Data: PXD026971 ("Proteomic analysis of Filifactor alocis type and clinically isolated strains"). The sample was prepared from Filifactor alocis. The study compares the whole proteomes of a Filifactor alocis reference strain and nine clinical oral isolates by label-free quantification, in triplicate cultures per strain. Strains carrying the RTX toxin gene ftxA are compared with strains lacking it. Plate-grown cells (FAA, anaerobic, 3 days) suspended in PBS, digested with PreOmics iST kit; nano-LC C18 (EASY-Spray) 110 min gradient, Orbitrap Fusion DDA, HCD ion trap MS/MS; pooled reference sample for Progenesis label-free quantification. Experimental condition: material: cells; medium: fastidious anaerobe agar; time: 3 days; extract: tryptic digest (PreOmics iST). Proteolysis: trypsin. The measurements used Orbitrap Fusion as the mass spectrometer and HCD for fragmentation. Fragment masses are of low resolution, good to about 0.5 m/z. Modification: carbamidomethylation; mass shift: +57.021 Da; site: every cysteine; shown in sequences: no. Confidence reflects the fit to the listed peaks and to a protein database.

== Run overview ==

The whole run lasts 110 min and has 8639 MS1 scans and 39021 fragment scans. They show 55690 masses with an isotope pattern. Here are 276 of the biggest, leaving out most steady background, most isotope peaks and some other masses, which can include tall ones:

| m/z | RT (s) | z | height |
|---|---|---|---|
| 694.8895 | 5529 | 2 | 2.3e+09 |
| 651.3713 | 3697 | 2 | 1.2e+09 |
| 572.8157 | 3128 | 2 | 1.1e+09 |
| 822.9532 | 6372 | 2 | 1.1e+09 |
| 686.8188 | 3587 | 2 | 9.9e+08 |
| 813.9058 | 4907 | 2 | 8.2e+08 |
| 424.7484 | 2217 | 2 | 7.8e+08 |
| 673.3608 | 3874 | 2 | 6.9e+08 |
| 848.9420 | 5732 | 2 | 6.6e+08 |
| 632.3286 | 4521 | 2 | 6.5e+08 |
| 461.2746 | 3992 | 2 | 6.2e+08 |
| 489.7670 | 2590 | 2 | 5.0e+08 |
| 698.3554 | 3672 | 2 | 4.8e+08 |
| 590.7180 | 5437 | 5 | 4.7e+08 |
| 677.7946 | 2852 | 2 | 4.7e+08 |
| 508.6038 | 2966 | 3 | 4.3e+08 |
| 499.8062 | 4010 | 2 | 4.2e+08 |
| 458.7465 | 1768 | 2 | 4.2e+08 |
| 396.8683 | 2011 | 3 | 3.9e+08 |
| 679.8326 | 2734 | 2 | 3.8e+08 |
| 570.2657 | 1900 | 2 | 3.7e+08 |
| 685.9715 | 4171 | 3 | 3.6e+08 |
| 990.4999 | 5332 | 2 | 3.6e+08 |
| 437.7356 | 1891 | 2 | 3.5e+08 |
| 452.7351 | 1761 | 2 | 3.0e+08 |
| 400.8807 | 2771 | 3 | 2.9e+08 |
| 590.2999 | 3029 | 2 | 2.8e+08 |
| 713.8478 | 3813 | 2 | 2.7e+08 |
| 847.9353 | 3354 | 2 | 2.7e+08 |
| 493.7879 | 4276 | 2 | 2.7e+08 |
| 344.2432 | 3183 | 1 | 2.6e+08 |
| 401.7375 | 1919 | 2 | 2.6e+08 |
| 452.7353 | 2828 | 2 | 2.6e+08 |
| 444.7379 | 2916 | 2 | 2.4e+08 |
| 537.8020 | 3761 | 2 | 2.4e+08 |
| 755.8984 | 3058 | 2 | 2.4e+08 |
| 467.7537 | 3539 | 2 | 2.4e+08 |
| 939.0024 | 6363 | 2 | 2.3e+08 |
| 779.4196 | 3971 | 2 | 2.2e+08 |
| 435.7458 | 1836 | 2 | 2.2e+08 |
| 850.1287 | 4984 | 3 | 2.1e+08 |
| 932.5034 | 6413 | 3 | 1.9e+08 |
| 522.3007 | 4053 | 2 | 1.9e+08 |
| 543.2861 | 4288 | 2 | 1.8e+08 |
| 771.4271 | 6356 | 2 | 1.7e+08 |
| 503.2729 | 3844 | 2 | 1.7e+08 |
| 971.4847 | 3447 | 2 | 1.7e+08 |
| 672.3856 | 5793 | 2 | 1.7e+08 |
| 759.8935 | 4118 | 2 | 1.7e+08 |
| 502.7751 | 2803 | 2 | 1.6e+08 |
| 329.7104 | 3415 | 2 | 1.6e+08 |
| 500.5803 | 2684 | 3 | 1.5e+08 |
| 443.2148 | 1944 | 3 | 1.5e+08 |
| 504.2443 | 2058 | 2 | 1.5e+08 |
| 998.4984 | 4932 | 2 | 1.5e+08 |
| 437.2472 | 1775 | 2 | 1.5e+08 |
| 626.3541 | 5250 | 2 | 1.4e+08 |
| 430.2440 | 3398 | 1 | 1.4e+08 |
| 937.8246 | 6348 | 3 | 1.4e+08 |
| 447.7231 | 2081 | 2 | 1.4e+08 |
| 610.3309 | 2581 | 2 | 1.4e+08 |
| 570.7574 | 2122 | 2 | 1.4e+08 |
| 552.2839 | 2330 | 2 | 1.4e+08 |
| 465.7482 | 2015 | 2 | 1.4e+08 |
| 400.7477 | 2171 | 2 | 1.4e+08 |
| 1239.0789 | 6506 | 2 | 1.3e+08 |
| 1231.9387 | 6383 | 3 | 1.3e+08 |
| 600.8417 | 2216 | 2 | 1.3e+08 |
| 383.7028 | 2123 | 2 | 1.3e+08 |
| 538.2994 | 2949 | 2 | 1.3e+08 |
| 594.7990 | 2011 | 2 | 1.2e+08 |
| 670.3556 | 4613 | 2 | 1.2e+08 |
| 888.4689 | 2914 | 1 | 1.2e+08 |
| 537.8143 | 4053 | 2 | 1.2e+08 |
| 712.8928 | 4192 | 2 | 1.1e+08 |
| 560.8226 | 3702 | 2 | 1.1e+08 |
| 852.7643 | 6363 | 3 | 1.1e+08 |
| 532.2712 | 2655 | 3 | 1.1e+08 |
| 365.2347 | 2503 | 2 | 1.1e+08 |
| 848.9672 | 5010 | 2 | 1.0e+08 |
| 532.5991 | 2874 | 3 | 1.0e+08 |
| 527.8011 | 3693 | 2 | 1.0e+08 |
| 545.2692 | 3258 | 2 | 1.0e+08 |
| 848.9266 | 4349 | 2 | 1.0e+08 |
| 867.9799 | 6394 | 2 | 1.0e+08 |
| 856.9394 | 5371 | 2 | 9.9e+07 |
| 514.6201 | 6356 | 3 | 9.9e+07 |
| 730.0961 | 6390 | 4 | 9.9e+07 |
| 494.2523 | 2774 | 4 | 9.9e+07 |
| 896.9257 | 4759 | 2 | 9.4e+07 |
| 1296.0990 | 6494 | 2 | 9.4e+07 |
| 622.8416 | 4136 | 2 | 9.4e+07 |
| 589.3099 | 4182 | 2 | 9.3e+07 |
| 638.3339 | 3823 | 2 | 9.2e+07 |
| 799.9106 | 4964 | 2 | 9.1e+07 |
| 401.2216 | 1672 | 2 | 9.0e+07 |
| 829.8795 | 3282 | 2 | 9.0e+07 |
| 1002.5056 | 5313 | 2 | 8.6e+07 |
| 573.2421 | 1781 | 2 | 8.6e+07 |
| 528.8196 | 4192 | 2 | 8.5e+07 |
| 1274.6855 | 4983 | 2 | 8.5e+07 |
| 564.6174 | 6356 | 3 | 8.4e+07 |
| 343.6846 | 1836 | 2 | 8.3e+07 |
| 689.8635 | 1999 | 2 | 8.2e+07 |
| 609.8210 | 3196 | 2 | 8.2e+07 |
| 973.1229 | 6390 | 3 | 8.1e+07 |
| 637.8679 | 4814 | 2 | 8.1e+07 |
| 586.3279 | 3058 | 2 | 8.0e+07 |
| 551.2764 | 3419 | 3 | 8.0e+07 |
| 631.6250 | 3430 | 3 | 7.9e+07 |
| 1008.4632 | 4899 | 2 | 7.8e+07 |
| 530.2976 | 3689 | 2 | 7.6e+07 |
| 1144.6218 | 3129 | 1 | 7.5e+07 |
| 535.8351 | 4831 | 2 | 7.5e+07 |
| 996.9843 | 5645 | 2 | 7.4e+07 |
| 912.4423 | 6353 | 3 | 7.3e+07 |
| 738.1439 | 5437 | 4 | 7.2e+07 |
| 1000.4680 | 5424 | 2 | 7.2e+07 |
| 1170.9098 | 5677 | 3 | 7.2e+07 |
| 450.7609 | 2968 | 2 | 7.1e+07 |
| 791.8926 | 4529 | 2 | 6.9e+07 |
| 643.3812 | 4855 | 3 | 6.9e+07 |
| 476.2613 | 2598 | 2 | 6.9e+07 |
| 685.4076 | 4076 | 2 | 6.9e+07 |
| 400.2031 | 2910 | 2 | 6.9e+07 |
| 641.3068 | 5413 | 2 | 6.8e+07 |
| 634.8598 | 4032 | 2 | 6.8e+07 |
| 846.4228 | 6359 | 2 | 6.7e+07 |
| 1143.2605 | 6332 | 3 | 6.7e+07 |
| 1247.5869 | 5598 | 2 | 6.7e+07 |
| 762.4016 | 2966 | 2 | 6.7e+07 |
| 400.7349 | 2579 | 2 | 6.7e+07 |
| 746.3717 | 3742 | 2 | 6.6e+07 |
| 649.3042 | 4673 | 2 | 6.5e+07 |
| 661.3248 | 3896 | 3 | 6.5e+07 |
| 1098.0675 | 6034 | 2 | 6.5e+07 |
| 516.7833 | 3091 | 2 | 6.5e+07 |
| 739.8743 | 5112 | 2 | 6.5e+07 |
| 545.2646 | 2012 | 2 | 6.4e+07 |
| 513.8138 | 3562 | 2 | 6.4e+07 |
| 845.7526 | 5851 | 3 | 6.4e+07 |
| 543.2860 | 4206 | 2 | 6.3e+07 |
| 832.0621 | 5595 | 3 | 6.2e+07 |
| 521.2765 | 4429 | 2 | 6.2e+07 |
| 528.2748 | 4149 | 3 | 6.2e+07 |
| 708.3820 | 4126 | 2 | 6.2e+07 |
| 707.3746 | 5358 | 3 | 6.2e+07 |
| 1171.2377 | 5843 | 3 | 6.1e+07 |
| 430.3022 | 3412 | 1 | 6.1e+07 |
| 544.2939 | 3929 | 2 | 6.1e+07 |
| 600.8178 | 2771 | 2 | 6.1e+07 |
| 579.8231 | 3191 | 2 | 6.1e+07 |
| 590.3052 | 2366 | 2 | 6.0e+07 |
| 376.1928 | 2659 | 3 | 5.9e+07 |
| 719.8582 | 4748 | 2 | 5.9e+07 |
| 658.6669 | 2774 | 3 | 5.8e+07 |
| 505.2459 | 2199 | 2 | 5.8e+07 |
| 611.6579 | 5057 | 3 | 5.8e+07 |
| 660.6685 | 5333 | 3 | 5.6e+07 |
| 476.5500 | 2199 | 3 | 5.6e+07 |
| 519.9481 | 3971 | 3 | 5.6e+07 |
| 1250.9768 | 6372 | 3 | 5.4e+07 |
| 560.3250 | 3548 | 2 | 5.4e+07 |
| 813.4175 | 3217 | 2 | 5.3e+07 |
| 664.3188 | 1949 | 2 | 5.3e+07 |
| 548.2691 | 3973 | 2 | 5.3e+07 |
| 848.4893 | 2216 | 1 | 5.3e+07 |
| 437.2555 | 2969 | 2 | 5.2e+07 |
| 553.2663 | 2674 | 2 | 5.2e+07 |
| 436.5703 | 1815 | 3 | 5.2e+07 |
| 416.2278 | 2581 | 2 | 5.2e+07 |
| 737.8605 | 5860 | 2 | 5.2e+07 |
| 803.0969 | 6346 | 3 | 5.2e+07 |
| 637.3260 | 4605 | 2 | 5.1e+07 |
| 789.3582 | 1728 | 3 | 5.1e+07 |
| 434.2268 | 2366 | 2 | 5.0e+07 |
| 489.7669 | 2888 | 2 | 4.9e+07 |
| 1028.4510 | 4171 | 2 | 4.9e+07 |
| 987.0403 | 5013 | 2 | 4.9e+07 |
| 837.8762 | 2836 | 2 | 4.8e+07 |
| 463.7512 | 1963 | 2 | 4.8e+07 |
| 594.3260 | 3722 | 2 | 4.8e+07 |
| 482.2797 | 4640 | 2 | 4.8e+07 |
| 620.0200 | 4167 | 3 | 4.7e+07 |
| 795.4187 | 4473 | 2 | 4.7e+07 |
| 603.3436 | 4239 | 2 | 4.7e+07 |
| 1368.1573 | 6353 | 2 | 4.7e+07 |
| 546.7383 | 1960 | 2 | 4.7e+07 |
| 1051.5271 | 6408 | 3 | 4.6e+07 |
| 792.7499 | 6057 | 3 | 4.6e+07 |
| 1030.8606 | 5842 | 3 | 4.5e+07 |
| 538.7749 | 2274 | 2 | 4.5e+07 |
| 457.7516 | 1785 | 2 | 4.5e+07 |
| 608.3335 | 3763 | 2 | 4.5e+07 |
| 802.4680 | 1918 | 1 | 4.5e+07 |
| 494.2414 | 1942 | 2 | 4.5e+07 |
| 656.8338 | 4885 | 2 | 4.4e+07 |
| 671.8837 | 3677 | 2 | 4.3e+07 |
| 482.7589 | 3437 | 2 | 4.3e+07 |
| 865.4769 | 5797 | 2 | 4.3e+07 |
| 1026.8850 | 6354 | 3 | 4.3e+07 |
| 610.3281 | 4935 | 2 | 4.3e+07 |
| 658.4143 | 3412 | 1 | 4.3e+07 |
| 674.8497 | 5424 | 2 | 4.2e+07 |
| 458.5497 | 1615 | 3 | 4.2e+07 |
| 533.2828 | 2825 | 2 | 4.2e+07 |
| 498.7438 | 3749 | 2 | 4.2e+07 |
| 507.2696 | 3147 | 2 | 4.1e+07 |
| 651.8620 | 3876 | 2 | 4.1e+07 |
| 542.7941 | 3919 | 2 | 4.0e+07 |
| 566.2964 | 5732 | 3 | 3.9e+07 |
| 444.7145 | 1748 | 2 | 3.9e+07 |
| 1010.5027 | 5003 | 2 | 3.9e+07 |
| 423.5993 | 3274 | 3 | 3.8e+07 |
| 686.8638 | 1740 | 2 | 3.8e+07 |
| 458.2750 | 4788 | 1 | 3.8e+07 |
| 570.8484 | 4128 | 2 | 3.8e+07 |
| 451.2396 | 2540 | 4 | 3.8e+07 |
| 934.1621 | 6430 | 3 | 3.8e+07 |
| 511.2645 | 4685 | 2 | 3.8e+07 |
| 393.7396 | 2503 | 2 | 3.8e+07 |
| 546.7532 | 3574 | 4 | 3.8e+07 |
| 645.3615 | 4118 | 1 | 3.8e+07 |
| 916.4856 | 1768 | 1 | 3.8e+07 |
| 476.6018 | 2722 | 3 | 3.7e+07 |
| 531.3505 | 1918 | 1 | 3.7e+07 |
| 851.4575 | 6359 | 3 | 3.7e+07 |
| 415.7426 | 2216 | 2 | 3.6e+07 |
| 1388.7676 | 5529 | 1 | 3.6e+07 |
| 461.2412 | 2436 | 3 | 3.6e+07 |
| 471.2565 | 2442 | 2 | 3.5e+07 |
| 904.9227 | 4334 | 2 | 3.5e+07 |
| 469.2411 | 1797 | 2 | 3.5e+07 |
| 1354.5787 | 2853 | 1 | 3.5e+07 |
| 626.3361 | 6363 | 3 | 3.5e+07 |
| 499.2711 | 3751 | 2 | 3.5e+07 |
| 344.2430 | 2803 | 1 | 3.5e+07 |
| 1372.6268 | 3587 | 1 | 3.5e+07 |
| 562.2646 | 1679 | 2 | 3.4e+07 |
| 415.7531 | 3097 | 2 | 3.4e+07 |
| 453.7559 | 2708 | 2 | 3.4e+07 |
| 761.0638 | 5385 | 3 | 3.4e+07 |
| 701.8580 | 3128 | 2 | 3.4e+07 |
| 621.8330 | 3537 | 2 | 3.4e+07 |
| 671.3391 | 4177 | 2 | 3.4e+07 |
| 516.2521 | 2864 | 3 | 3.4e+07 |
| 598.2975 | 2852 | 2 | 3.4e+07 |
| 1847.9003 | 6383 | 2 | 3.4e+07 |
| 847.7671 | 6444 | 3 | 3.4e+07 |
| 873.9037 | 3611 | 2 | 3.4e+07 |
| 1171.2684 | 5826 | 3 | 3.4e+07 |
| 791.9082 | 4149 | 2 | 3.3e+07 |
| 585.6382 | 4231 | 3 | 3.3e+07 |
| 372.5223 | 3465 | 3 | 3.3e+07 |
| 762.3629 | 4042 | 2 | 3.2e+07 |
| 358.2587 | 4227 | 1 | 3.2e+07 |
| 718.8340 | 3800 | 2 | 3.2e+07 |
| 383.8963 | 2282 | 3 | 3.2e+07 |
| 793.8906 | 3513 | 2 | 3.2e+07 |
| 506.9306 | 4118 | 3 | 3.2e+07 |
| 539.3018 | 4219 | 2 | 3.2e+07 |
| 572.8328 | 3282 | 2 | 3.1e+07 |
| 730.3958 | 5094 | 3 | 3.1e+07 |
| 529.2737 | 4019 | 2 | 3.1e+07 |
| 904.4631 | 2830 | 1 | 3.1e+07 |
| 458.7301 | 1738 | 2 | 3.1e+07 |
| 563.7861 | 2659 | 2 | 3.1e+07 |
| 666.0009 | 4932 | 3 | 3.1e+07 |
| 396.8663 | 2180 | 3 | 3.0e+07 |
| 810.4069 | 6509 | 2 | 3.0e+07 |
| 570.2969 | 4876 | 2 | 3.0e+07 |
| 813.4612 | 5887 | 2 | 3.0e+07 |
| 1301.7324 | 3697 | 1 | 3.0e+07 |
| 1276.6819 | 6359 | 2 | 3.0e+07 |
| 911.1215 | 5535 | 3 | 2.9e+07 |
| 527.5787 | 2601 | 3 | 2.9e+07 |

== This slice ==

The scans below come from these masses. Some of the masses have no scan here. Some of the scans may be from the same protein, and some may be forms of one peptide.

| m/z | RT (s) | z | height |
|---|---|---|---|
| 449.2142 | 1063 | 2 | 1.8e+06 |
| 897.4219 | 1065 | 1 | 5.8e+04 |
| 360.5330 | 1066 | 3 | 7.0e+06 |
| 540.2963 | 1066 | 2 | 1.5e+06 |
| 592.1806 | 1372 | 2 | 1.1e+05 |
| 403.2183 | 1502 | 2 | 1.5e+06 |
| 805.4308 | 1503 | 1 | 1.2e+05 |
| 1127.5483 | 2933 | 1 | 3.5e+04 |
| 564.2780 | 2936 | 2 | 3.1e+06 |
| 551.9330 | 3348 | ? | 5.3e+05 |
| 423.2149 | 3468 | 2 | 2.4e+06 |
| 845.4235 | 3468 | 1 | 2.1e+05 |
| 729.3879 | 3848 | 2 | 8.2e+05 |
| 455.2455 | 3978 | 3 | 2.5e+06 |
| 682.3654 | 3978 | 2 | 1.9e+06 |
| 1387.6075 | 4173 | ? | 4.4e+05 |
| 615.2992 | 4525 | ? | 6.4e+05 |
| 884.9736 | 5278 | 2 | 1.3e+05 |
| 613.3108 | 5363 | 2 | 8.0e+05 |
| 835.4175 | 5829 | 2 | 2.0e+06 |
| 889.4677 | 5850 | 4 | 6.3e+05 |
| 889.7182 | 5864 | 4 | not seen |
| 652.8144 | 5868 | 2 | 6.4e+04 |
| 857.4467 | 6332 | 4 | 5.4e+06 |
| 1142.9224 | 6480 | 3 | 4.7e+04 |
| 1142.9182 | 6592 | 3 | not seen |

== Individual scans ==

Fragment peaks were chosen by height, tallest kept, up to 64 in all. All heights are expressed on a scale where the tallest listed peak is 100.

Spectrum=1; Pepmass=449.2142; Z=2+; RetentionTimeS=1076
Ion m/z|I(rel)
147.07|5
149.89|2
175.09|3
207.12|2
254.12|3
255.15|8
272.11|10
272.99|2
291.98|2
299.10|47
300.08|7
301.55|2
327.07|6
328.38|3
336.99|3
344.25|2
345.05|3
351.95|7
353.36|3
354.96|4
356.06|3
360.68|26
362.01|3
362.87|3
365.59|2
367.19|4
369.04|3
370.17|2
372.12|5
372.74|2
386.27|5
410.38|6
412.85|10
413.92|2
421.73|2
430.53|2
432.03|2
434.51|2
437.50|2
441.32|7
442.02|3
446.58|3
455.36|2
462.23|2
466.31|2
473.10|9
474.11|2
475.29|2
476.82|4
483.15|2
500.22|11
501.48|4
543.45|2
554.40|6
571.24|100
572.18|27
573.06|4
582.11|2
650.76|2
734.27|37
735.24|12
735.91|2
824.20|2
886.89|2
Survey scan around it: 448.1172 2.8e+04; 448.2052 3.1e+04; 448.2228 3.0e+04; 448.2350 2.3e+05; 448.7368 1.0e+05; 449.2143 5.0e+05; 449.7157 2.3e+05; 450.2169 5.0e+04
Matched peaks: {"175.09": "y1", "254.12": "y2-H2O", "255.15": "y2-NH3", "272.11": "y2", "299.10": "a2", "327.07": "b2", "386.27": "y3", "500.22": "y4", "571.24": "y5", "572.18": "y5 13C", "734.27": "y6", "735.24": "y6 13C"}
Proposed peptide: YYANNPR
Reliability: 99%
Source protein: 2-hydroxyglutaryl-CoA dehydratase D-component (hgdB, D6GTN6)

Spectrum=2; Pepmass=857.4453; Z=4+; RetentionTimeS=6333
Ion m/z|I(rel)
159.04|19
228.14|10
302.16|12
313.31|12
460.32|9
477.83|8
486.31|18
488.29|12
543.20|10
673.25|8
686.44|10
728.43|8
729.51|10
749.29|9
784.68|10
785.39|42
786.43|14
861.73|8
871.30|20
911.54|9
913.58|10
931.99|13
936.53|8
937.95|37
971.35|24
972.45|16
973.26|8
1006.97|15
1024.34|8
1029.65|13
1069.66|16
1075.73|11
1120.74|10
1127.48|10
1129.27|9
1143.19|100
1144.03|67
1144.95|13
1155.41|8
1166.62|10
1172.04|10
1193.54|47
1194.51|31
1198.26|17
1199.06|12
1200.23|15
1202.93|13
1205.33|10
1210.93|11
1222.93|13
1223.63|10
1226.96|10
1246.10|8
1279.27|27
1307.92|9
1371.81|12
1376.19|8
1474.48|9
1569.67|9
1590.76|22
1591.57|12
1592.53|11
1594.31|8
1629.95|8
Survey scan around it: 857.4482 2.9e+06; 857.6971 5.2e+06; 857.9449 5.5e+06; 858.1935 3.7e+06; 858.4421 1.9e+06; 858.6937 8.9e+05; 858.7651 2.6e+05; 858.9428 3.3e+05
Matched peaks: {"159.04": "immonium W", "228.14": "b3", "460.32": "a5", "486.31": "y4", "488.29": "b5", "543.20": "y5", "686.44": "y13^2+", "728.43": "y7", "785.39": "y8", "786.43": "y8 13C", "911.54": "b8", "913.58": "b18-H2O^2+", "971.35": "y9", "972.45": "y9 13C", "1029.65": "y29^3+", "1127.48": "y11", "1222.93": "y24^2+", "1371.81": "y13"}
Proposed peptide: AVGIFPYYAPEEIAHAGGLVPFGVWGGQGPIEK
Reliability: 90%
Source protein: 2-hydroxyglutaryl-CoA dehydratase D-component (hgdB, D6GTN6)

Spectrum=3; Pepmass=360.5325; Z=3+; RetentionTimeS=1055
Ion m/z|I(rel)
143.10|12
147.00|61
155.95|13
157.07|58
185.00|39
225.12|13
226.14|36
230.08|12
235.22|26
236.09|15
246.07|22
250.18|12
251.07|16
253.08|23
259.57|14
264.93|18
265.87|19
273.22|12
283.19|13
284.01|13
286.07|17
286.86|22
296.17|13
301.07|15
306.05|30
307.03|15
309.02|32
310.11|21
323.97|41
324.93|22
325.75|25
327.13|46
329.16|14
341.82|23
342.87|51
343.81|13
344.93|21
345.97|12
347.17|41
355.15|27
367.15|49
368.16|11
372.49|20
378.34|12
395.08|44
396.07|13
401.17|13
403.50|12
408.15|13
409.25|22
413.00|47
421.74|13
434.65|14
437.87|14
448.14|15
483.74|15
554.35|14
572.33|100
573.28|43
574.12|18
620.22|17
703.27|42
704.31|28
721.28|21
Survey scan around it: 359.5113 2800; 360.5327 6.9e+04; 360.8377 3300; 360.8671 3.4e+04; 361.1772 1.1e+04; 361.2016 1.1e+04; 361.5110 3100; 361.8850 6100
Matched peaks: {"147.00": "y1", "157.07": "a2", "185.00": "b2", "246.07": "y2", "286.86": "y5^2+", "329.16": "y3-H2O", "347.17": "y3", "355.15": "y6^2+", "367.15": "b7^2+", "413.00": "y7^2+", "448.14": "y8^2+", "483.74": "y9^2+", "572.33": "y5", "573.28": "y5 13C"}
Proposed peptide: LAADHPQTVK
Reliability: 99%
Source protein: 2-hydroxyglutaryl-CoA dehydratase D-component (hgdB, D6GTN6)

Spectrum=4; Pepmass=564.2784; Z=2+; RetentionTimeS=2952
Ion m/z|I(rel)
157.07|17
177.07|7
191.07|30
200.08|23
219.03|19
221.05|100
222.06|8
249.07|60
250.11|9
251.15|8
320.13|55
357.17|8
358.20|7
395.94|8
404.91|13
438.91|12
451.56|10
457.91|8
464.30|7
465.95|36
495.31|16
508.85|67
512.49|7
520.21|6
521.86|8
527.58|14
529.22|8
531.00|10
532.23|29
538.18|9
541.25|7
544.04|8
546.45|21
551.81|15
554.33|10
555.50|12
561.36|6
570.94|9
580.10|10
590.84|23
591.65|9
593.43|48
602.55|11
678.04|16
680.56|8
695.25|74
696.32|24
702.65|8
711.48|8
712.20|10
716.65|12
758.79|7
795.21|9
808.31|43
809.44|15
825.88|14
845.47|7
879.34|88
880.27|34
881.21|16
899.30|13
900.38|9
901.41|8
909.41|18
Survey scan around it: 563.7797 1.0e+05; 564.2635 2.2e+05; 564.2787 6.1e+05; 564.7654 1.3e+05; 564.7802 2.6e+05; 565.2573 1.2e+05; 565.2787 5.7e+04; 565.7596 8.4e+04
Matched peaks: {"157.07": "y1-H2O", "221.05": "a2", "249.07": "b2", "320.13": "b3", "404.91": "y6^2+", "532.23": "y4", "555.50": "precursor-H2O^2+", "695.25": "y5", "696.32": "y5 13C", "808.31": "y6", "809.44": "y6 13C", "879.34": "y7", "880.27": "y7 13C"}
Proposed peptide: TFAIYNENR
Reliability: 99%
Source protein: 2-hydroxyglutaryl-CoA dehydratase D-component (hgdB, D6GTN6)

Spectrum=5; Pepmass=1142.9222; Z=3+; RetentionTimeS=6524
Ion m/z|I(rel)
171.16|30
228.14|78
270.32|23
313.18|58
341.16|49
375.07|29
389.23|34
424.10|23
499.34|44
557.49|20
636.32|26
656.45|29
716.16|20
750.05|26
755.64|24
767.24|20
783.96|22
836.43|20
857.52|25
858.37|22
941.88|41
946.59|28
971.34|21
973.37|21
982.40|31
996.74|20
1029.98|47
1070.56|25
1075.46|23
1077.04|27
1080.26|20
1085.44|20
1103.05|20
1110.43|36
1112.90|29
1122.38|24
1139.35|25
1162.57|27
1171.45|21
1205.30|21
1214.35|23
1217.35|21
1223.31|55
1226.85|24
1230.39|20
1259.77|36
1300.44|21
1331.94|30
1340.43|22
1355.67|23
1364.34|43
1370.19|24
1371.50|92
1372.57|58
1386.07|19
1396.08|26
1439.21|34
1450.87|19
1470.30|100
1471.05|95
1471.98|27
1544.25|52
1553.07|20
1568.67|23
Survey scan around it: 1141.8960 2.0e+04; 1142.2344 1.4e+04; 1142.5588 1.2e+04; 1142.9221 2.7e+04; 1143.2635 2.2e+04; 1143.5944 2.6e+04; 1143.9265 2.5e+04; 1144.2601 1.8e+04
The same neutral mass as scan 2, at another charge, but 3 min later. Recurring here: that scan's b3, y9, y13, y24^2+ and y29^3+.
Matched peaks: {"171.16": "b2", "228.14": "b3", "341.16": "b4", "389.23": "y3", "636.32": "y19^3+", "971.34": "y9", "982.40": "b9", "1029.98": "y29^3+", "1070.56": "y10", "1077.04": "b21^2+", "1110.43": "y22^2+", "1223.31": "y24^2+", "1340.43": "y26^2+", "1371.50": "y13", "1372.57": "y13 13C", "1450.87": "b13", "1470.30": "y28^2+", "1544.25": "y29^2+"}
Proposed peptide: AVGIFPYYAPEEIAHAGGLVPFGVWGGQGPIEK
Reliability: 90%
Source protein: 2-hydroxyglutaryl-CoA dehydratase D-component (hgdB, D6GTN6)

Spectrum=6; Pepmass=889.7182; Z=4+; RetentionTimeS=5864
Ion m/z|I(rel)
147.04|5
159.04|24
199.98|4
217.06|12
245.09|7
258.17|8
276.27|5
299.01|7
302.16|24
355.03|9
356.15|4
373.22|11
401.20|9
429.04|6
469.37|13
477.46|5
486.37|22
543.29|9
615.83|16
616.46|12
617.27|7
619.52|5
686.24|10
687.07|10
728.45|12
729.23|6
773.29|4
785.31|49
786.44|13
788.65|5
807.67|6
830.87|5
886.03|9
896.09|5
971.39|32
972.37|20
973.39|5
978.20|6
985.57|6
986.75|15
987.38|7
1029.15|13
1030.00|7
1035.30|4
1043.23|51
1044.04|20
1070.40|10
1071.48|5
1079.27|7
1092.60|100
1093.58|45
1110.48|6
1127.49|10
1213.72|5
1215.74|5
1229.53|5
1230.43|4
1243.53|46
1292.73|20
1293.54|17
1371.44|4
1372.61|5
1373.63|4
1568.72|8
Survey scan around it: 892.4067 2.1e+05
Matched peaks: {"147.04": "y1", "159.04": "immonium W", "199.98": "b2", "258.17": "y2-H2O", "276.27": "y2", "299.01": "b3", "469.37": "b5", "486.37": "y4", "543.29": "y5", "616.46": "b6", "686.24": "y13^2+", "728.45": "y7", "785.31": "y8", "786.44": "y8 13C", "971.39": "y9", "972.37": "y9 13C", "986.75": "b19^2+", "1043.23": "b20^2+", "1070.40": "y10", "1071.48": "y10 13C", "1092.60": "b21^2+", "1127.49": "y11", "1243.53": "b24^2+", "1292.73": "b25^2+"}
Proposed peptide: KAVGIFPYYAPEEIAHAGGLVPFGVWGGQGPIEK isolated at M+1
Reliability: 99%
Source protein: 2-hydroxyglutaryl-CoA dehydratase D-component (hgdB, D6GTN6)

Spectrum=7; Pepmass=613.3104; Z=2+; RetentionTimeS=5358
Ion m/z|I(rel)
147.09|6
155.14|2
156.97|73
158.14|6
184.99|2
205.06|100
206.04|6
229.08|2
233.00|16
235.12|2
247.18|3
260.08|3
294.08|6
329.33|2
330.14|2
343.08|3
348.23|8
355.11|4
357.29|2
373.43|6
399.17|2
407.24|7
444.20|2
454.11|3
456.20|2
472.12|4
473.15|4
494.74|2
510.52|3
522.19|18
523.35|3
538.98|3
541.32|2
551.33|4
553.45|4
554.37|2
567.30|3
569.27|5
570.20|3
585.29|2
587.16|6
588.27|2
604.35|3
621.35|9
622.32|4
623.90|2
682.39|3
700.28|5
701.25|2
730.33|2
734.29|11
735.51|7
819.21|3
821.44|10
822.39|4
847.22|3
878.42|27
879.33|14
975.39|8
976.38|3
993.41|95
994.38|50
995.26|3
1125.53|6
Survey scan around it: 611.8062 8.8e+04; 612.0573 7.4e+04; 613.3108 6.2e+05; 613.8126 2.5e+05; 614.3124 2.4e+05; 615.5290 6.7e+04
Matched peaks: nothing assigned
Proposed peptide: not identified

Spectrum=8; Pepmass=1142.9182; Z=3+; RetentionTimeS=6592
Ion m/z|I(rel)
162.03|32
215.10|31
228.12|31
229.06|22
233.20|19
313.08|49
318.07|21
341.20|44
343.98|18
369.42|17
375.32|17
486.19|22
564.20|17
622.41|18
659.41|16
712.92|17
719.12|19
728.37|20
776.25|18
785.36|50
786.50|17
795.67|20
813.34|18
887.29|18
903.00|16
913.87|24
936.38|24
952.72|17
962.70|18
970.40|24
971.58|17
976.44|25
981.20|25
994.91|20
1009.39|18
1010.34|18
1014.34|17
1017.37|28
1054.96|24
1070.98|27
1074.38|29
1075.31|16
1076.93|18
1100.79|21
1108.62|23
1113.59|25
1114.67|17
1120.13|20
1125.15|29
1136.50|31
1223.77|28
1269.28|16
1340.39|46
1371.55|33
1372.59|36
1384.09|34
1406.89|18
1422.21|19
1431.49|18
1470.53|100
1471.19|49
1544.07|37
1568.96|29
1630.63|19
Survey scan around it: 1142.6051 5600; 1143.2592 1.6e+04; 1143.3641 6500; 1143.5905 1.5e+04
The same precursor as scan 5. The peaks in common include that scan's b3, b4, b21^2+, y13, y26^2+ and y29^2+.
Matched peaks: {"228.12": "b3", "341.20": "b4", "486.19": "y4", "564.20": "y11^2+", "728.37": "y7", "785.36": "y8", "786.50": "y8 13C", "1076.93": "b21^2+", "1340.39": "y26^2+", "1371.55": "y13", "1372.59": "y13 13C", "1422.21": "y27^2+", "1470.53": "y28^2+ or y14", "1471.19": "b29^2+", "1544.07": "y29^2+"}
Proposed peptide: AVGIFPYYAPEEIAHAGGLVPFGVWGGQGPIEK
Reliability: 90%
Source protein: 2-hydroxyglutaryl-CoA dehydratase D-component (hgdB, D6GTN6)

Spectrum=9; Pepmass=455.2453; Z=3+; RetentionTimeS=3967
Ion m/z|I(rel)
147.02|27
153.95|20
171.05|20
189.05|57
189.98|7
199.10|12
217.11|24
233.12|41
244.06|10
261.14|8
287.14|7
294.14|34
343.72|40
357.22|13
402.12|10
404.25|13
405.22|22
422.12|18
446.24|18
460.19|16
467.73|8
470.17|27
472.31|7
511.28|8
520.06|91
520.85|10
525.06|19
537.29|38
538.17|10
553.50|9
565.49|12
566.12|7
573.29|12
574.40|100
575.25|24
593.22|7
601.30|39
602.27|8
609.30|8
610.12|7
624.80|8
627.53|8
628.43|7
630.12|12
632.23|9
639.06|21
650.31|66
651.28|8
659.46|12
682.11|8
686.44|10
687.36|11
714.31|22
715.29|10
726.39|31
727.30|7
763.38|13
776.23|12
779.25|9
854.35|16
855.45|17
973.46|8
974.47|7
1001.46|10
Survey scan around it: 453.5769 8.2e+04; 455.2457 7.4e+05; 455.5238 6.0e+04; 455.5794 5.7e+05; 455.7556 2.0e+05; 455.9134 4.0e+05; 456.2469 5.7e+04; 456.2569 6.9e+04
Matched peaks: {"147.02": "y1", "189.05": "a2", "199.10": "b2-H2O", "217.11": "b2", "294.14": "y2", "404.25": "y3-H2O", "405.22": "y3-NH3 or b7-H2O^2+", "422.12": "y3", "472.31": "b4", "525.06": "y8^2+", "537.29": "y4", "538.17": "y4 13C", "574.40": "y9^2+", "601.30": "b5", "602.27": "b5 13C", "609.30": "b10^2+", "639.06": "y10^2+", "650.31": "y5", "651.28": "y5 13C", "714.31": "b6", "715.29": "b6 13C", "763.38": "y6"}
Proposed peptide: SEVRELLDQFK
Reliability: 99%
Source protein: 2-hydroxyglutaryl-CoA dehydratase D-component (hgdB, D6GTN6)

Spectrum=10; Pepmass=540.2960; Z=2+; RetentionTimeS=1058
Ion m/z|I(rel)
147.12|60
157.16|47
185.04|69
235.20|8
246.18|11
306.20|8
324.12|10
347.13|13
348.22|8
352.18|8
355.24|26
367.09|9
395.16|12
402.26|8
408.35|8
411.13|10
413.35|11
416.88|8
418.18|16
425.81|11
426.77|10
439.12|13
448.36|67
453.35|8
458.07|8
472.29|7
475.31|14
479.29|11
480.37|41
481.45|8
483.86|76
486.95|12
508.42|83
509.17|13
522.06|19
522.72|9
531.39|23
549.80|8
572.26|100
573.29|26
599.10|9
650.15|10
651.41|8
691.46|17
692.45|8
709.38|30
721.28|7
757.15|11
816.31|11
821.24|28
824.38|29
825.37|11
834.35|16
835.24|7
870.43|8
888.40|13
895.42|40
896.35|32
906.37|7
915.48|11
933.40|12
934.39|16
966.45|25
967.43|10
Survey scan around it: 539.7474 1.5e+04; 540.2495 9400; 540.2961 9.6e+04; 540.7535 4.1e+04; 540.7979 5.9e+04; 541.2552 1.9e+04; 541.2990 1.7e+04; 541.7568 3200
Same neutral mass as scan 3, at another charge and at about the same time. Shared peaks include scan 3's b2, y1, y2, y3, y5, y6^2+, y8^2+ and y9^2+.
Matched peaks: {"147.12": "y1", "157.16": "a2", "185.04": "b2", "246.18": "y2", "347.13": "y3", "355.24": "y6^2+", "448.36": "y8^2+", "475.31": "y4", "483.86": "y9^2+", "531.39": "precursor-H2O^2+", "572.26": "y5", "573.29": "y5 13C", "709.38": "y6", "816.31": "b8-H2O", "824.38": "y7", "825.37": "y7 13C", "834.35": "b8", "835.24": "b8 13C", "895.42": "y8", "915.48": "b9-H2O", "933.40": "b9", "966.45": "y9", "967.43": "y9 13C"}
Proposed peptide: LAADHPQTVK
Reliability: 99%
Source protein: 2-hydroxyglutaryl-CoA dehydratase D-component (hgdB, D6GTN6)

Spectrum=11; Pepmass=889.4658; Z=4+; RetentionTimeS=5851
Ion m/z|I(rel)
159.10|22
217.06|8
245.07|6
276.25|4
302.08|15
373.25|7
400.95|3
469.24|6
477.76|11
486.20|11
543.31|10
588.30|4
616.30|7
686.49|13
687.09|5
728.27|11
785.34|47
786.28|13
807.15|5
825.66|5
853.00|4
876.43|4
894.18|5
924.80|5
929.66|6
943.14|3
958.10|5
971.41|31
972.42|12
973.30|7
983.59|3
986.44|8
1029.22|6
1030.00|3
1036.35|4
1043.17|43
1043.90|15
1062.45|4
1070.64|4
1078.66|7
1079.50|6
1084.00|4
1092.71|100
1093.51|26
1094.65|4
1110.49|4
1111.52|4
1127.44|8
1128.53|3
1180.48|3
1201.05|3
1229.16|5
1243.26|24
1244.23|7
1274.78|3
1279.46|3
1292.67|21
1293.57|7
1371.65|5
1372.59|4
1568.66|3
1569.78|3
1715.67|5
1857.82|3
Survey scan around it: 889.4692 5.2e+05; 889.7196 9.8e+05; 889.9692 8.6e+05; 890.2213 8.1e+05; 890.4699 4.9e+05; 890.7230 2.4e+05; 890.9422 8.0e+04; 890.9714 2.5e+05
Against scan 2, this peptide measures about 128.08 Da heavier. The peaks in common include scan 2's y4, y5, y7, y8, y9, y11, y13 and y13^2+. Shifted by that mass: that scan's b5 to 616.30 (b6 here).
Matched peaks: {"159.10": "immonium W", "486.20": "y4", "543.31": "y5", "588.30": "a6", "616.30": "b6", "686.49": "y13^2+", "728.27": "y7", "785.34": "y8", "786.28": "y8 13C", "876.43": "b8", "929.66": "b17^2+", "958.10": "b18^2+", "971.41": "y9", "972.42": "y9 13C", "986.44": "b19^2+", "1043.17": "b20^2+", "1070.64": "y10", "1092.71": "b21^2+", "1127.44": "y11", "1128.53": "y11 13C", "1243.26": "b24^2+", "1292.67": "b25^2+", "1371.65": "y13", "1372.59": "y13 13C", "1857.82": "b17"}
Proposed peptide: KAVGIFPYYAPEEIAHAGGLVPFGVWGGQGPIEK
Reliability: 99%
Source protein: 2-hydroxyglutaryl-CoA dehydratase D-component (hgdB, D6GTN6)

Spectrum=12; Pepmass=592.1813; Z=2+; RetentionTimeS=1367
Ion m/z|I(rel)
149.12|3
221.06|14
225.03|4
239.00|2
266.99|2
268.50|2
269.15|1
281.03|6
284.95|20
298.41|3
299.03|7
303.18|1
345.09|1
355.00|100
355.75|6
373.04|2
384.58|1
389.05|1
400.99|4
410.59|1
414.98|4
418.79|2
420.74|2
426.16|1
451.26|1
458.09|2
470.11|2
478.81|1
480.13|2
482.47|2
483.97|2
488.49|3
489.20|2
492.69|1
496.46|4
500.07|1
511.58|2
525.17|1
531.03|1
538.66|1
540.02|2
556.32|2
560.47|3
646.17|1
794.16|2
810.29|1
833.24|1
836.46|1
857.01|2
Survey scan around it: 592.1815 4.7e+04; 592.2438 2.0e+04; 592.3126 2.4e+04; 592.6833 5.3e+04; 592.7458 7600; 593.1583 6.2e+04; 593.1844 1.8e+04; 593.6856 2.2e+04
Matched peaks: nothing assigned
Proposed peptide: unidentified

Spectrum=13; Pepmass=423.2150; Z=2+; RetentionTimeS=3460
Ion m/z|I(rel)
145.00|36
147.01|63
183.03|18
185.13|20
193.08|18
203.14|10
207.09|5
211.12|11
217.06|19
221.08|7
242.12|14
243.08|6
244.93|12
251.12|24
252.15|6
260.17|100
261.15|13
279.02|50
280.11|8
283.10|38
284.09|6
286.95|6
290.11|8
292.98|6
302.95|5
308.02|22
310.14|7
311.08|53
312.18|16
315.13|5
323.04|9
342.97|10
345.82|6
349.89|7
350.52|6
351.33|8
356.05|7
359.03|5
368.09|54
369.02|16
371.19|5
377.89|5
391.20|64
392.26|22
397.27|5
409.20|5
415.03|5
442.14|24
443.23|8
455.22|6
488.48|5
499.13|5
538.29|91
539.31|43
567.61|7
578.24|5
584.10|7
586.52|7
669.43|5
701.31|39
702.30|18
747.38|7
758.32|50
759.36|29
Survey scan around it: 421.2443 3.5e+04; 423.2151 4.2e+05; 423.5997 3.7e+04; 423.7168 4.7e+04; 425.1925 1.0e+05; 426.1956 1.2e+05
Matched peaks: {"145.00": "b2", "147.01": "y1", "242.12": "y2-H2O", "260.17": "y2", "290.11": "b3-H2O", "308.02": "b3", "391.20": "y3", "392.26": "y3 13C", "455.22": "b4", "538.29": "y4", "539.31": "y4 13C", "701.31": "y5", "702.30": "y5 13C", "758.32": "y6", "759.36": "y6 13C"}
Proposed peptide: SGYFMLK
Reliability: 99%
Source protein: 2-hydroxyglutaryl-CoA dehydratase D-component (hgdB, D6GTN6)

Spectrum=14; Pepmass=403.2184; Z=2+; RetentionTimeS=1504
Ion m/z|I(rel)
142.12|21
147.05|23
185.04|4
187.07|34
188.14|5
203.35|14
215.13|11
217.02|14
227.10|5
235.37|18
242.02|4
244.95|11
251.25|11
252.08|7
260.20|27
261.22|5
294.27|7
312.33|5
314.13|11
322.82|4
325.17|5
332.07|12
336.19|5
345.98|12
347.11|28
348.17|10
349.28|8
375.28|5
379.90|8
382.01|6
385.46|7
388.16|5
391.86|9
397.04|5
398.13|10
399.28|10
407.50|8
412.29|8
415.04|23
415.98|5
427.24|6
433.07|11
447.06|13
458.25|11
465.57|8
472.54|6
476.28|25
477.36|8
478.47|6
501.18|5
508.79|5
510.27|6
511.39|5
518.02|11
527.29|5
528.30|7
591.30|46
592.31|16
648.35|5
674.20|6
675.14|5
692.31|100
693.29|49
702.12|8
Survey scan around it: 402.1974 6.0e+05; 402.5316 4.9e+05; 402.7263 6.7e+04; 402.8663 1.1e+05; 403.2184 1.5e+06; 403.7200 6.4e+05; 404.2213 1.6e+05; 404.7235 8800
Matched peaks: {"147.05": "y1", "187.07": "a2", "215.13": "b2", "260.20": "y2", "347.11": "y3 or y6^2+", "458.25": "y4-H2O", "476.28": "y4", "477.36": "y4 13C", "528.30": "b5-H2O", "591.30": "y5", "592.31": "y5 13C", "692.31": "y6", "693.29": "y6 13C"}
Proposed peptide: ITDESLK
Reliability: 99%
Source protein: 2-hydroxyglutaryl-CoA dehydratase D-component (hgdB, D6GTN6)

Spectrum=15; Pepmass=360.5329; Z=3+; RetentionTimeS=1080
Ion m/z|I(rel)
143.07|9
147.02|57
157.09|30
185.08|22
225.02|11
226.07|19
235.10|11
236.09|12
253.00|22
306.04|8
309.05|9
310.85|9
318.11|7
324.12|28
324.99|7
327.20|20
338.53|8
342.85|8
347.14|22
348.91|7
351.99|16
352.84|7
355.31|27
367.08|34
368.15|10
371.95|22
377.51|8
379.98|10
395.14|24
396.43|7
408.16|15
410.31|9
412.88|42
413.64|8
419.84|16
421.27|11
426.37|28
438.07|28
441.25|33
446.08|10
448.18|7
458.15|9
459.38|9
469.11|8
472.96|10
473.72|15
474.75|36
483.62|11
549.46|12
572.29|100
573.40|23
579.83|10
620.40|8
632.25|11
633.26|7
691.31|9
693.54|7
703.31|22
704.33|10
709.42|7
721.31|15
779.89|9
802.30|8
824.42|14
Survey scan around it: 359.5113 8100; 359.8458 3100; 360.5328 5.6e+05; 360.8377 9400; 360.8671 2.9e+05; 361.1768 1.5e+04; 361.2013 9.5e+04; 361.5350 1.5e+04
The same neutral mass as scan 10, at another charge and at about the same time. Shared peaks include that scan's y1, y3, y5, y6, y6^2+, y7, y8^2+ and y9^2+.
Matched peaks: {"147.02": "y1", "157.09": "a2", "185.08": "b2", "347.14": "y3", "355.31": "y6^2+", "367.08": "b7^2+", "412.88": "y7^2+", "448.18": "y8^2+", "458.15": "y4-NH3 or b9-H2O^2+", "483.62": "y9^2+", "572.29": "y5", "573.40": "y5 13C", "709.42": "y6", "824.42": "y7"}
Proposed peptide: LAADHPQTVK
Reliability: 99%
Source protein: 2-hydroxyglutaryl-CoA dehydratase D-component (hgdB, D6GTN6)

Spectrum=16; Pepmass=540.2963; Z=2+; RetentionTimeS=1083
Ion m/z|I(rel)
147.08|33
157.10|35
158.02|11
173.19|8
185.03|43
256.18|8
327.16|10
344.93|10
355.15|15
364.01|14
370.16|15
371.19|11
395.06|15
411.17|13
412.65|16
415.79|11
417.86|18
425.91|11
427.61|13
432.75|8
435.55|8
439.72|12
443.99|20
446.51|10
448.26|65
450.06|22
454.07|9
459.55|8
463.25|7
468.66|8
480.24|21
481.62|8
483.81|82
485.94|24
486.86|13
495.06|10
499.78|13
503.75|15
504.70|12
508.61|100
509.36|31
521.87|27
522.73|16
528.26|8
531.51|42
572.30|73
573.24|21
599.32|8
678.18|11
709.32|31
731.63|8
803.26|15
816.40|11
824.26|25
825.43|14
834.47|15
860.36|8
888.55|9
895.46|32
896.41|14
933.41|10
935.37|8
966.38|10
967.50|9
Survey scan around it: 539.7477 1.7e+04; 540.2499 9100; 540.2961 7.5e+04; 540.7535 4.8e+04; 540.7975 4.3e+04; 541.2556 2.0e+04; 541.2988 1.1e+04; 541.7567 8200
Same precursor as scan 10 and at about the same time. Shared peaks include that scan's y5, y6, y6^2+, y7, y8, y8^2+, y9 and y9^2+.
Matched peaks: {"147.08": "y1", "157.10": "a2", "185.03": "b2", "256.18": "b3", "355.15": "y6^2+", "412.65": "y7^2+", "448.26": "y8^2+", "483.81": "y9^2+", "531.51": "precursor-H2O^2+", "572.30": "y5", "573.24": "y5 13C", "709.32": "y6", "816.40": "b8-H2O", "824.26": "y7", "825.43": "y7 13C", "834.47": "b8", "895.46": "y8", "896.41": "y8 13C", "933.41": "b9", "966.38": "y9"}
Proposed peptide: LAADHPQTVK
Reliability: 99%
Source protein: 2-hydroxyglutaryl-CoA dehydratase D-component (hgdB, D6GTN6)

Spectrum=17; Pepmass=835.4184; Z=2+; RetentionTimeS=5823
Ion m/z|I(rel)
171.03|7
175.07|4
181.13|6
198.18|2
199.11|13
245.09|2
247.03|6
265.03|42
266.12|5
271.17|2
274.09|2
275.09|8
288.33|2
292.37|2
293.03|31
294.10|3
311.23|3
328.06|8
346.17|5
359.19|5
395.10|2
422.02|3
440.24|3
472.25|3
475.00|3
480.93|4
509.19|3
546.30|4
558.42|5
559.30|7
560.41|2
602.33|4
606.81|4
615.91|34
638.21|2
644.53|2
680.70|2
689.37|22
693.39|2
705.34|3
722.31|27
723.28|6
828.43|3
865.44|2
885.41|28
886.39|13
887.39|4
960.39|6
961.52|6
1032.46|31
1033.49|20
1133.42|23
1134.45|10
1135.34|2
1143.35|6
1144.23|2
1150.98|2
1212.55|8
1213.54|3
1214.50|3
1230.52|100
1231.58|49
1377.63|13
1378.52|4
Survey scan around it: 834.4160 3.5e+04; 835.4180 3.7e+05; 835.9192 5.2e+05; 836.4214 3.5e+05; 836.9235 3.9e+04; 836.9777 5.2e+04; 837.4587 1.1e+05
Matched peaks: {"175.07": "y1", "265.03": "a2", "271.17": "y2-NH3", "275.09": "b2-H2O", "293.03": "b2", "359.19": "y3", "422.02": "b3-H2O", "440.24": "b3", "472.25": "y4", "509.19": "a4", "559.30": "y5", "560.41": "y5 13C", "615.91": "y10^2+", "638.21": "b5", "689.37": "y11^2+", "705.34": "y6-NH3", "722.31": "y6", "723.28": "y6 13C", "885.41": "y7", "886.39": "y7 13C", "1032.46": "y8", "1033.49": "y8 13C", "1133.42": "y9", "1134.45": "y9 13C", "1212.55": "y10-H2O", "1230.52": "y10", "1231.58": "y10 13C", "1377.63": "y11", "1378.52": "y11 13C"}
Proposed peptide: EYFPTFYYSLALR
Reliability: 99%
Source protein: 2-hydroxyglutaryl-CoA dehydratase D-component (hgdB, D6GTN6)

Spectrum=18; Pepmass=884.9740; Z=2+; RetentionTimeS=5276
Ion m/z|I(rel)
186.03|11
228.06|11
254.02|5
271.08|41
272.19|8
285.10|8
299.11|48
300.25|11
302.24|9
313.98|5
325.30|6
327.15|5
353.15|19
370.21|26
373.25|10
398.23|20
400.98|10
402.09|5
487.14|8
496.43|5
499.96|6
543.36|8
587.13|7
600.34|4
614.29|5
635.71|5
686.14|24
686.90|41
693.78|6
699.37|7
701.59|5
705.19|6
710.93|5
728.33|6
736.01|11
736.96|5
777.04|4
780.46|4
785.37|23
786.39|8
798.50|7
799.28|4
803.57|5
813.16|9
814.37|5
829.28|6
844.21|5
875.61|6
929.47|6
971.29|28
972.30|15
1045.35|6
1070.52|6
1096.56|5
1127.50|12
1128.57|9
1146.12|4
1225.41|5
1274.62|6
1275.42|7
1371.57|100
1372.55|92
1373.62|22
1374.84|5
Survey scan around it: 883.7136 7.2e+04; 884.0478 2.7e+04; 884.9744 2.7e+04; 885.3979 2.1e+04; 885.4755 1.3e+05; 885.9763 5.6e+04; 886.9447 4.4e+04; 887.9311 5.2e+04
Relative to scan 8, the neutral mass is about 1657.80 Da lighter. Recurring here: scan 8's y7, y8 and y13.
Matched peaks: {"186.03": "b3", "271.08": "a4", "299.11": "b4", "370.21": "a5", "398.23": "b5", "543.36": "y5", "614.29": "a7", "699.37": "b8", "728.33": "y7", "736.01": "y14^2+", "780.46": "b9-H2O", "785.37": "y8", "786.39": "y8 13C", "798.50": "b9", "971.29": "y9", "972.30": "y9 13C", "1127.50": "y11", "1128.57": "y11 13C", "1274.62": "y12", "1371.57": "y13", "1372.55": "y13 13C"}
Proposed peptide: AGGLVPFGVWGGQGPIEK
Reliability: 99%
Source protein: 2-hydroxyglutaryl-CoA dehydratase D-component (hgdB, D6GTN6)

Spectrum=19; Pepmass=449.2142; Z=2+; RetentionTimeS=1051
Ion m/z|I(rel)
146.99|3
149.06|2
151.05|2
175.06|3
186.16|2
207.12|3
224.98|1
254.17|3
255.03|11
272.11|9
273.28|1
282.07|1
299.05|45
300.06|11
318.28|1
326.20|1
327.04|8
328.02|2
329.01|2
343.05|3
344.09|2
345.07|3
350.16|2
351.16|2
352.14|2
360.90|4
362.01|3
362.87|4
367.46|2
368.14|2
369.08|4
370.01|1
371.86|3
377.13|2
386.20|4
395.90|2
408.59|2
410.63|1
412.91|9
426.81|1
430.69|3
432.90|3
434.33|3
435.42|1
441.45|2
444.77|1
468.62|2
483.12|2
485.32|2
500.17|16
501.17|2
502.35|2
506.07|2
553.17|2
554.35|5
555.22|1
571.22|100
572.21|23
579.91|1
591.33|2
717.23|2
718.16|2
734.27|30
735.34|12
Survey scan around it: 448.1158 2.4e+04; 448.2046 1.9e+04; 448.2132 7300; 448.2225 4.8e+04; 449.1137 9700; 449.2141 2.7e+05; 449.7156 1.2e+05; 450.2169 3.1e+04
Same precursor as scan 1 and at about the same time. Shared peaks include scan 1's b2, y1, y2, y3, y4, y5 and y6.
Matched peaks: {"175.06": "y1", "254.17": "y2-H2O", "255.03": "y2-NH3", "272.11": "y2", "299.05": "a2", "327.04": "b2", "369.08": "y3-NH3", "370.01": "y3-NH3 13C", "386.20": "y3", "500.17": "y4", "501.17": "y4 13C", "571.22": "y5", "572.21": "y5 13C", "734.27": "y6", "735.34": "y6 13C"}
Proposed peptide: YYANNPR
Reliability: 99%
Source protein: 2-hydroxyglutaryl-CoA dehydratase D-component (hgdB, D6GTN6)

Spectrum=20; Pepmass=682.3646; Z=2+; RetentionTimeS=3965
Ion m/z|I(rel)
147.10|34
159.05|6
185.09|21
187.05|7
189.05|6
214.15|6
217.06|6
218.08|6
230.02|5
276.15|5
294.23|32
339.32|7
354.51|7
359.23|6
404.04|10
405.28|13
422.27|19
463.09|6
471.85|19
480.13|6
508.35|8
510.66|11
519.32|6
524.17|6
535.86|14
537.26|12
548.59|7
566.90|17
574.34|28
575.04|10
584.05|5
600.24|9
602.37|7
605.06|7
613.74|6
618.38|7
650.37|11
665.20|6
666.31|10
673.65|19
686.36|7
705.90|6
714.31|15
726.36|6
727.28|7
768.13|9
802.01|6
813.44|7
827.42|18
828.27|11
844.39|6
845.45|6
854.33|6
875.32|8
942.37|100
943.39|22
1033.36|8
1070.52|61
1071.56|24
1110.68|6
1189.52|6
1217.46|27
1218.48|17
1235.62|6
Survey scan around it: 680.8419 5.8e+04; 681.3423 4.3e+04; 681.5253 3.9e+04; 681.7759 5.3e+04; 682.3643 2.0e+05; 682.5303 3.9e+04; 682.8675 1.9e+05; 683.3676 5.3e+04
Same neutral mass as scan 9, in a different charge state and at about the same time. Recurring here: that scan's b2, b6, y1, y2, y3, y4, y5 and y9^2+.
Matched peaks: {"147.10": "y1", "189.05": "a2", "217.06": "b2", "276.15": "y2-H2O", "294.23": "y2", "405.28": "y3-NH3 or b7-H2O^2+", "422.27": "y3", "471.85": "b8^2+", "519.32": "y4-H2O", "535.86": "b9^2+", "537.26": "y4", "574.34": "y9^2+", "650.37": "y5", "673.65": "precursor-H2O^2+", "686.36": "a6", "714.31": "b6", "827.42": "b7", "828.27": "b7 13C", "942.37": "b8", "943.39": "b8 13C", "1070.52": "b9", "1071.56": "b9 13C", "1217.46": "b10", "1218.48": "b10 13C"}
Proposed peptide: SEVRELLDQFK
Reliability: 99%
Source protein: 2-hydroxyglutaryl-CoA dehydratase D-component (hgdB, D6GTN6)

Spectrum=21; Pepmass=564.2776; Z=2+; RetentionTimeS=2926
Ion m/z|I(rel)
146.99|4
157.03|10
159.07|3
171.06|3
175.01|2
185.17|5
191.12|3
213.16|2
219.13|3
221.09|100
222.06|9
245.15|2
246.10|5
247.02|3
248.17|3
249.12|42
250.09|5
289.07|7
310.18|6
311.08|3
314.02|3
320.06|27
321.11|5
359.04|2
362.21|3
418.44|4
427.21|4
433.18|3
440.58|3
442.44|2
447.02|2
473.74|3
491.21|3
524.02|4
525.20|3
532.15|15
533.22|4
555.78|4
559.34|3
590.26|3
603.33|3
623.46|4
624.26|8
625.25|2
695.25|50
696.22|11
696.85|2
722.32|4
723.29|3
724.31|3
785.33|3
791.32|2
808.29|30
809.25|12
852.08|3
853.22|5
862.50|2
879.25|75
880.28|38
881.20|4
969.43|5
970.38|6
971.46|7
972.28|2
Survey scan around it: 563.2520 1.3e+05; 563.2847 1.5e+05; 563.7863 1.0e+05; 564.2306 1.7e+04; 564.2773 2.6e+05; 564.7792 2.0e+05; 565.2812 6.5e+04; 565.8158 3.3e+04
The same precursor as scan 4 and at about the same time. Recurring here: that scan's b2, b3, y4, y5, y6 and y7.
Matched peaks: {"157.03": "y1-H2O", "175.01": "y1", "221.09": "a2", "249.12": "b2", "289.07": "y2", "320.06": "b3", "433.18": "b4", "532.15": "y4", "533.22": "y4 13C", "695.25": "y5", "696.22": "y5 13C", "791.32": "y6-NH3", "808.29": "y6", "809.25": "y6 13C", "879.25": "y7", "880.28": "y7 13C"}
Proposed peptide: TFAIYNENR
Reliability: 99%
Source protein: 2-hydroxyglutaryl-CoA dehydratase D-component (hgdB, D6GTN6)

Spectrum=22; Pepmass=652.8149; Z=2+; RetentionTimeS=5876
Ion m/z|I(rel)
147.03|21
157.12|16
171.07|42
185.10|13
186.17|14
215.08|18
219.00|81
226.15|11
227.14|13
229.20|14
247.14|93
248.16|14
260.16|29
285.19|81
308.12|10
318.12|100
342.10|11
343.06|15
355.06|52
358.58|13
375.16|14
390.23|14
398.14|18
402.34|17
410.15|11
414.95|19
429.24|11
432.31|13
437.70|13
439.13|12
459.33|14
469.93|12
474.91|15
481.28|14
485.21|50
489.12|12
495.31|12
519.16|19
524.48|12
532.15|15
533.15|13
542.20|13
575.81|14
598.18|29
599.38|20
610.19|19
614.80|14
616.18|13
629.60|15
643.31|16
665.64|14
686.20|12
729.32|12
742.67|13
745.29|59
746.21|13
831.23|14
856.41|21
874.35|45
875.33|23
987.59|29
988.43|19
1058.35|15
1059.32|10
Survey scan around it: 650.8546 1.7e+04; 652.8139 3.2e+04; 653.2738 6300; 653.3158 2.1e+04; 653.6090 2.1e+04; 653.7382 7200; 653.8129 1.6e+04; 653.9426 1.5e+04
Matched peaks: {"219.00": "a2", "247.14": "b2", "285.19": "y2", "318.12": "b3", "398.14": "y3", "437.70": "y7^2+", "485.21": "y4", "542.20": "b5-H2O", "598.18": "y5", "745.29": "y6", "746.21": "y6 13C", "856.41": "y7-H2O", "874.35": "y7", "875.33": "y7 13C", "987.59": "y8", "988.43": "y8 13C", "1058.35": "y9", "1059.32": "y9 13C"}
Proposed peptide: DMALEFLSIHE
Reliability: 99%
Source protein: Immunity protein 30 domain-containing protein (HMPREF0389_01036, D6GQR1)

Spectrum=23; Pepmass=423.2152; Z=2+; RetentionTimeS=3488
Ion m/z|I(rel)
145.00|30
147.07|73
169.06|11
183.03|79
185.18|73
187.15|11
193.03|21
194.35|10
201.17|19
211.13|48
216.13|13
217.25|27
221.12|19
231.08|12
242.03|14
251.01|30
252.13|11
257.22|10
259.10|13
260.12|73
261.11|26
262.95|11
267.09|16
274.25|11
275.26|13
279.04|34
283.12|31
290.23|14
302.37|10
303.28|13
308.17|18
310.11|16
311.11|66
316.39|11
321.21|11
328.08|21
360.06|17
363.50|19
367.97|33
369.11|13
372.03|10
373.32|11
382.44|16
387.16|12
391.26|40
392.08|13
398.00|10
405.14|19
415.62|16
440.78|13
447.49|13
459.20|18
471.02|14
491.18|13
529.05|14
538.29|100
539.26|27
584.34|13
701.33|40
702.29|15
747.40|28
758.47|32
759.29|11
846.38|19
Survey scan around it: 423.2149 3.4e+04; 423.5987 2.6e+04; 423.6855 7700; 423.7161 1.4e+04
The same precursor as scan 13 and at about the same time. The peaks in common include that scan's b2, b3, y1, y2, y3, y4, y5 and y6.
Matched peaks: {"145.00": "b2", "147.07": "y1", "260.12": "y2", "308.17": "b3", "391.26": "y3", "392.08": "y3 13C", "538.29": "y4", "539.26": "y4 13C", "701.33": "y5", "702.29": "y5 13C", "758.47": "y6", "759.29": "y6 13C"}
Proposed peptide: SGYFMLK
Reliability: 99%
Source protein: 2-hydroxyglutaryl-CoA dehydratase D-component (hgdB, D6GTN6)

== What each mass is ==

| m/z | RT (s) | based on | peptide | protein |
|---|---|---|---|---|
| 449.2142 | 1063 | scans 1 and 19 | YYANNPR | hgdB |
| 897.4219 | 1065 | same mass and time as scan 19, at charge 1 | YYANNPR | hgdB |
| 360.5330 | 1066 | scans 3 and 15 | LAADHPQTVK | hgdB |
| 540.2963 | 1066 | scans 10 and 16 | LAADHPQTVK | hgdB |
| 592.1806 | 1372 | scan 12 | unassigned | - |
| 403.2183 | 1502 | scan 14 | ITDESLK | hgdB |
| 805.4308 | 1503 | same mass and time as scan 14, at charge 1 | ITDESLK | hgdB |
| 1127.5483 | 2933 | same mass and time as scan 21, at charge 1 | TFAIYNENR | hgdB |
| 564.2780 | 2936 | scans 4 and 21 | TFAIYNENR | hgdB |
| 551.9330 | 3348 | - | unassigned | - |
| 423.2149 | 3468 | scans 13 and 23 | SGYFMLK | hgdB |
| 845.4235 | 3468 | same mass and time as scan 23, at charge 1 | SGYFMLK | hgdB |
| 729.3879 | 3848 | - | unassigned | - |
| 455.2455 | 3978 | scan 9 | SEVRELLDQFK | hgdB |
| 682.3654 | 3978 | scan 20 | SEVRELLDQFK | hgdB |
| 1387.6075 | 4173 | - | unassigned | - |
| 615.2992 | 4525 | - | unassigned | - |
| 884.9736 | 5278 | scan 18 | AGGLVPFGVWGGQGPIEK | hgdB |
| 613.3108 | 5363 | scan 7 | unassigned | - |
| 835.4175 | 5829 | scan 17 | EYFPTFYYSLALR | hgdB |
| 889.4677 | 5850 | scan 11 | KAVGIFPYYAPEEIAHAGGLVPFGVWGGQGPIEK | hgdB |
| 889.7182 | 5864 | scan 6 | KAVGIFPYYAPEEIAHAGGLVPFGVWGGQGPIEK isolated at M+1 | hgdB |
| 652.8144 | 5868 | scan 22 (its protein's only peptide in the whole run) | DMALEFLSIHE | Immunity protein 30 domain-containing protein (D6GQR1) (rests on one peptide) |
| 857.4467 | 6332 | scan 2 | AVGIFPYYAPEEIAHAGGLVPFGVWGGQGPIEK | hgdB |
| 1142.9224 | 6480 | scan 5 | AVGIFPYYAPEEIAHAGGLVPFGVWGGQGPIEK | hgdB |
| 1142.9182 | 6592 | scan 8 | AVGIFPYYAPEEIAHAGGLVPFGVWGGQGPIEK | hgdB |

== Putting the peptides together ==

- Scans 1, 2, 3, 4, 5, 6, 8, 9, 10, 11, 13, 14, 15, 16, 17, 18, 19, 20, 21 and 23: 10 peptides of 2-hydroxyglutaryl-CoA dehydratase D-component (hgdB, D6GTN6). These scans cover residues 2-19, 31-64, 67-79, 158-164, 166-174, 183-192 and 202-208 of its 382 residues.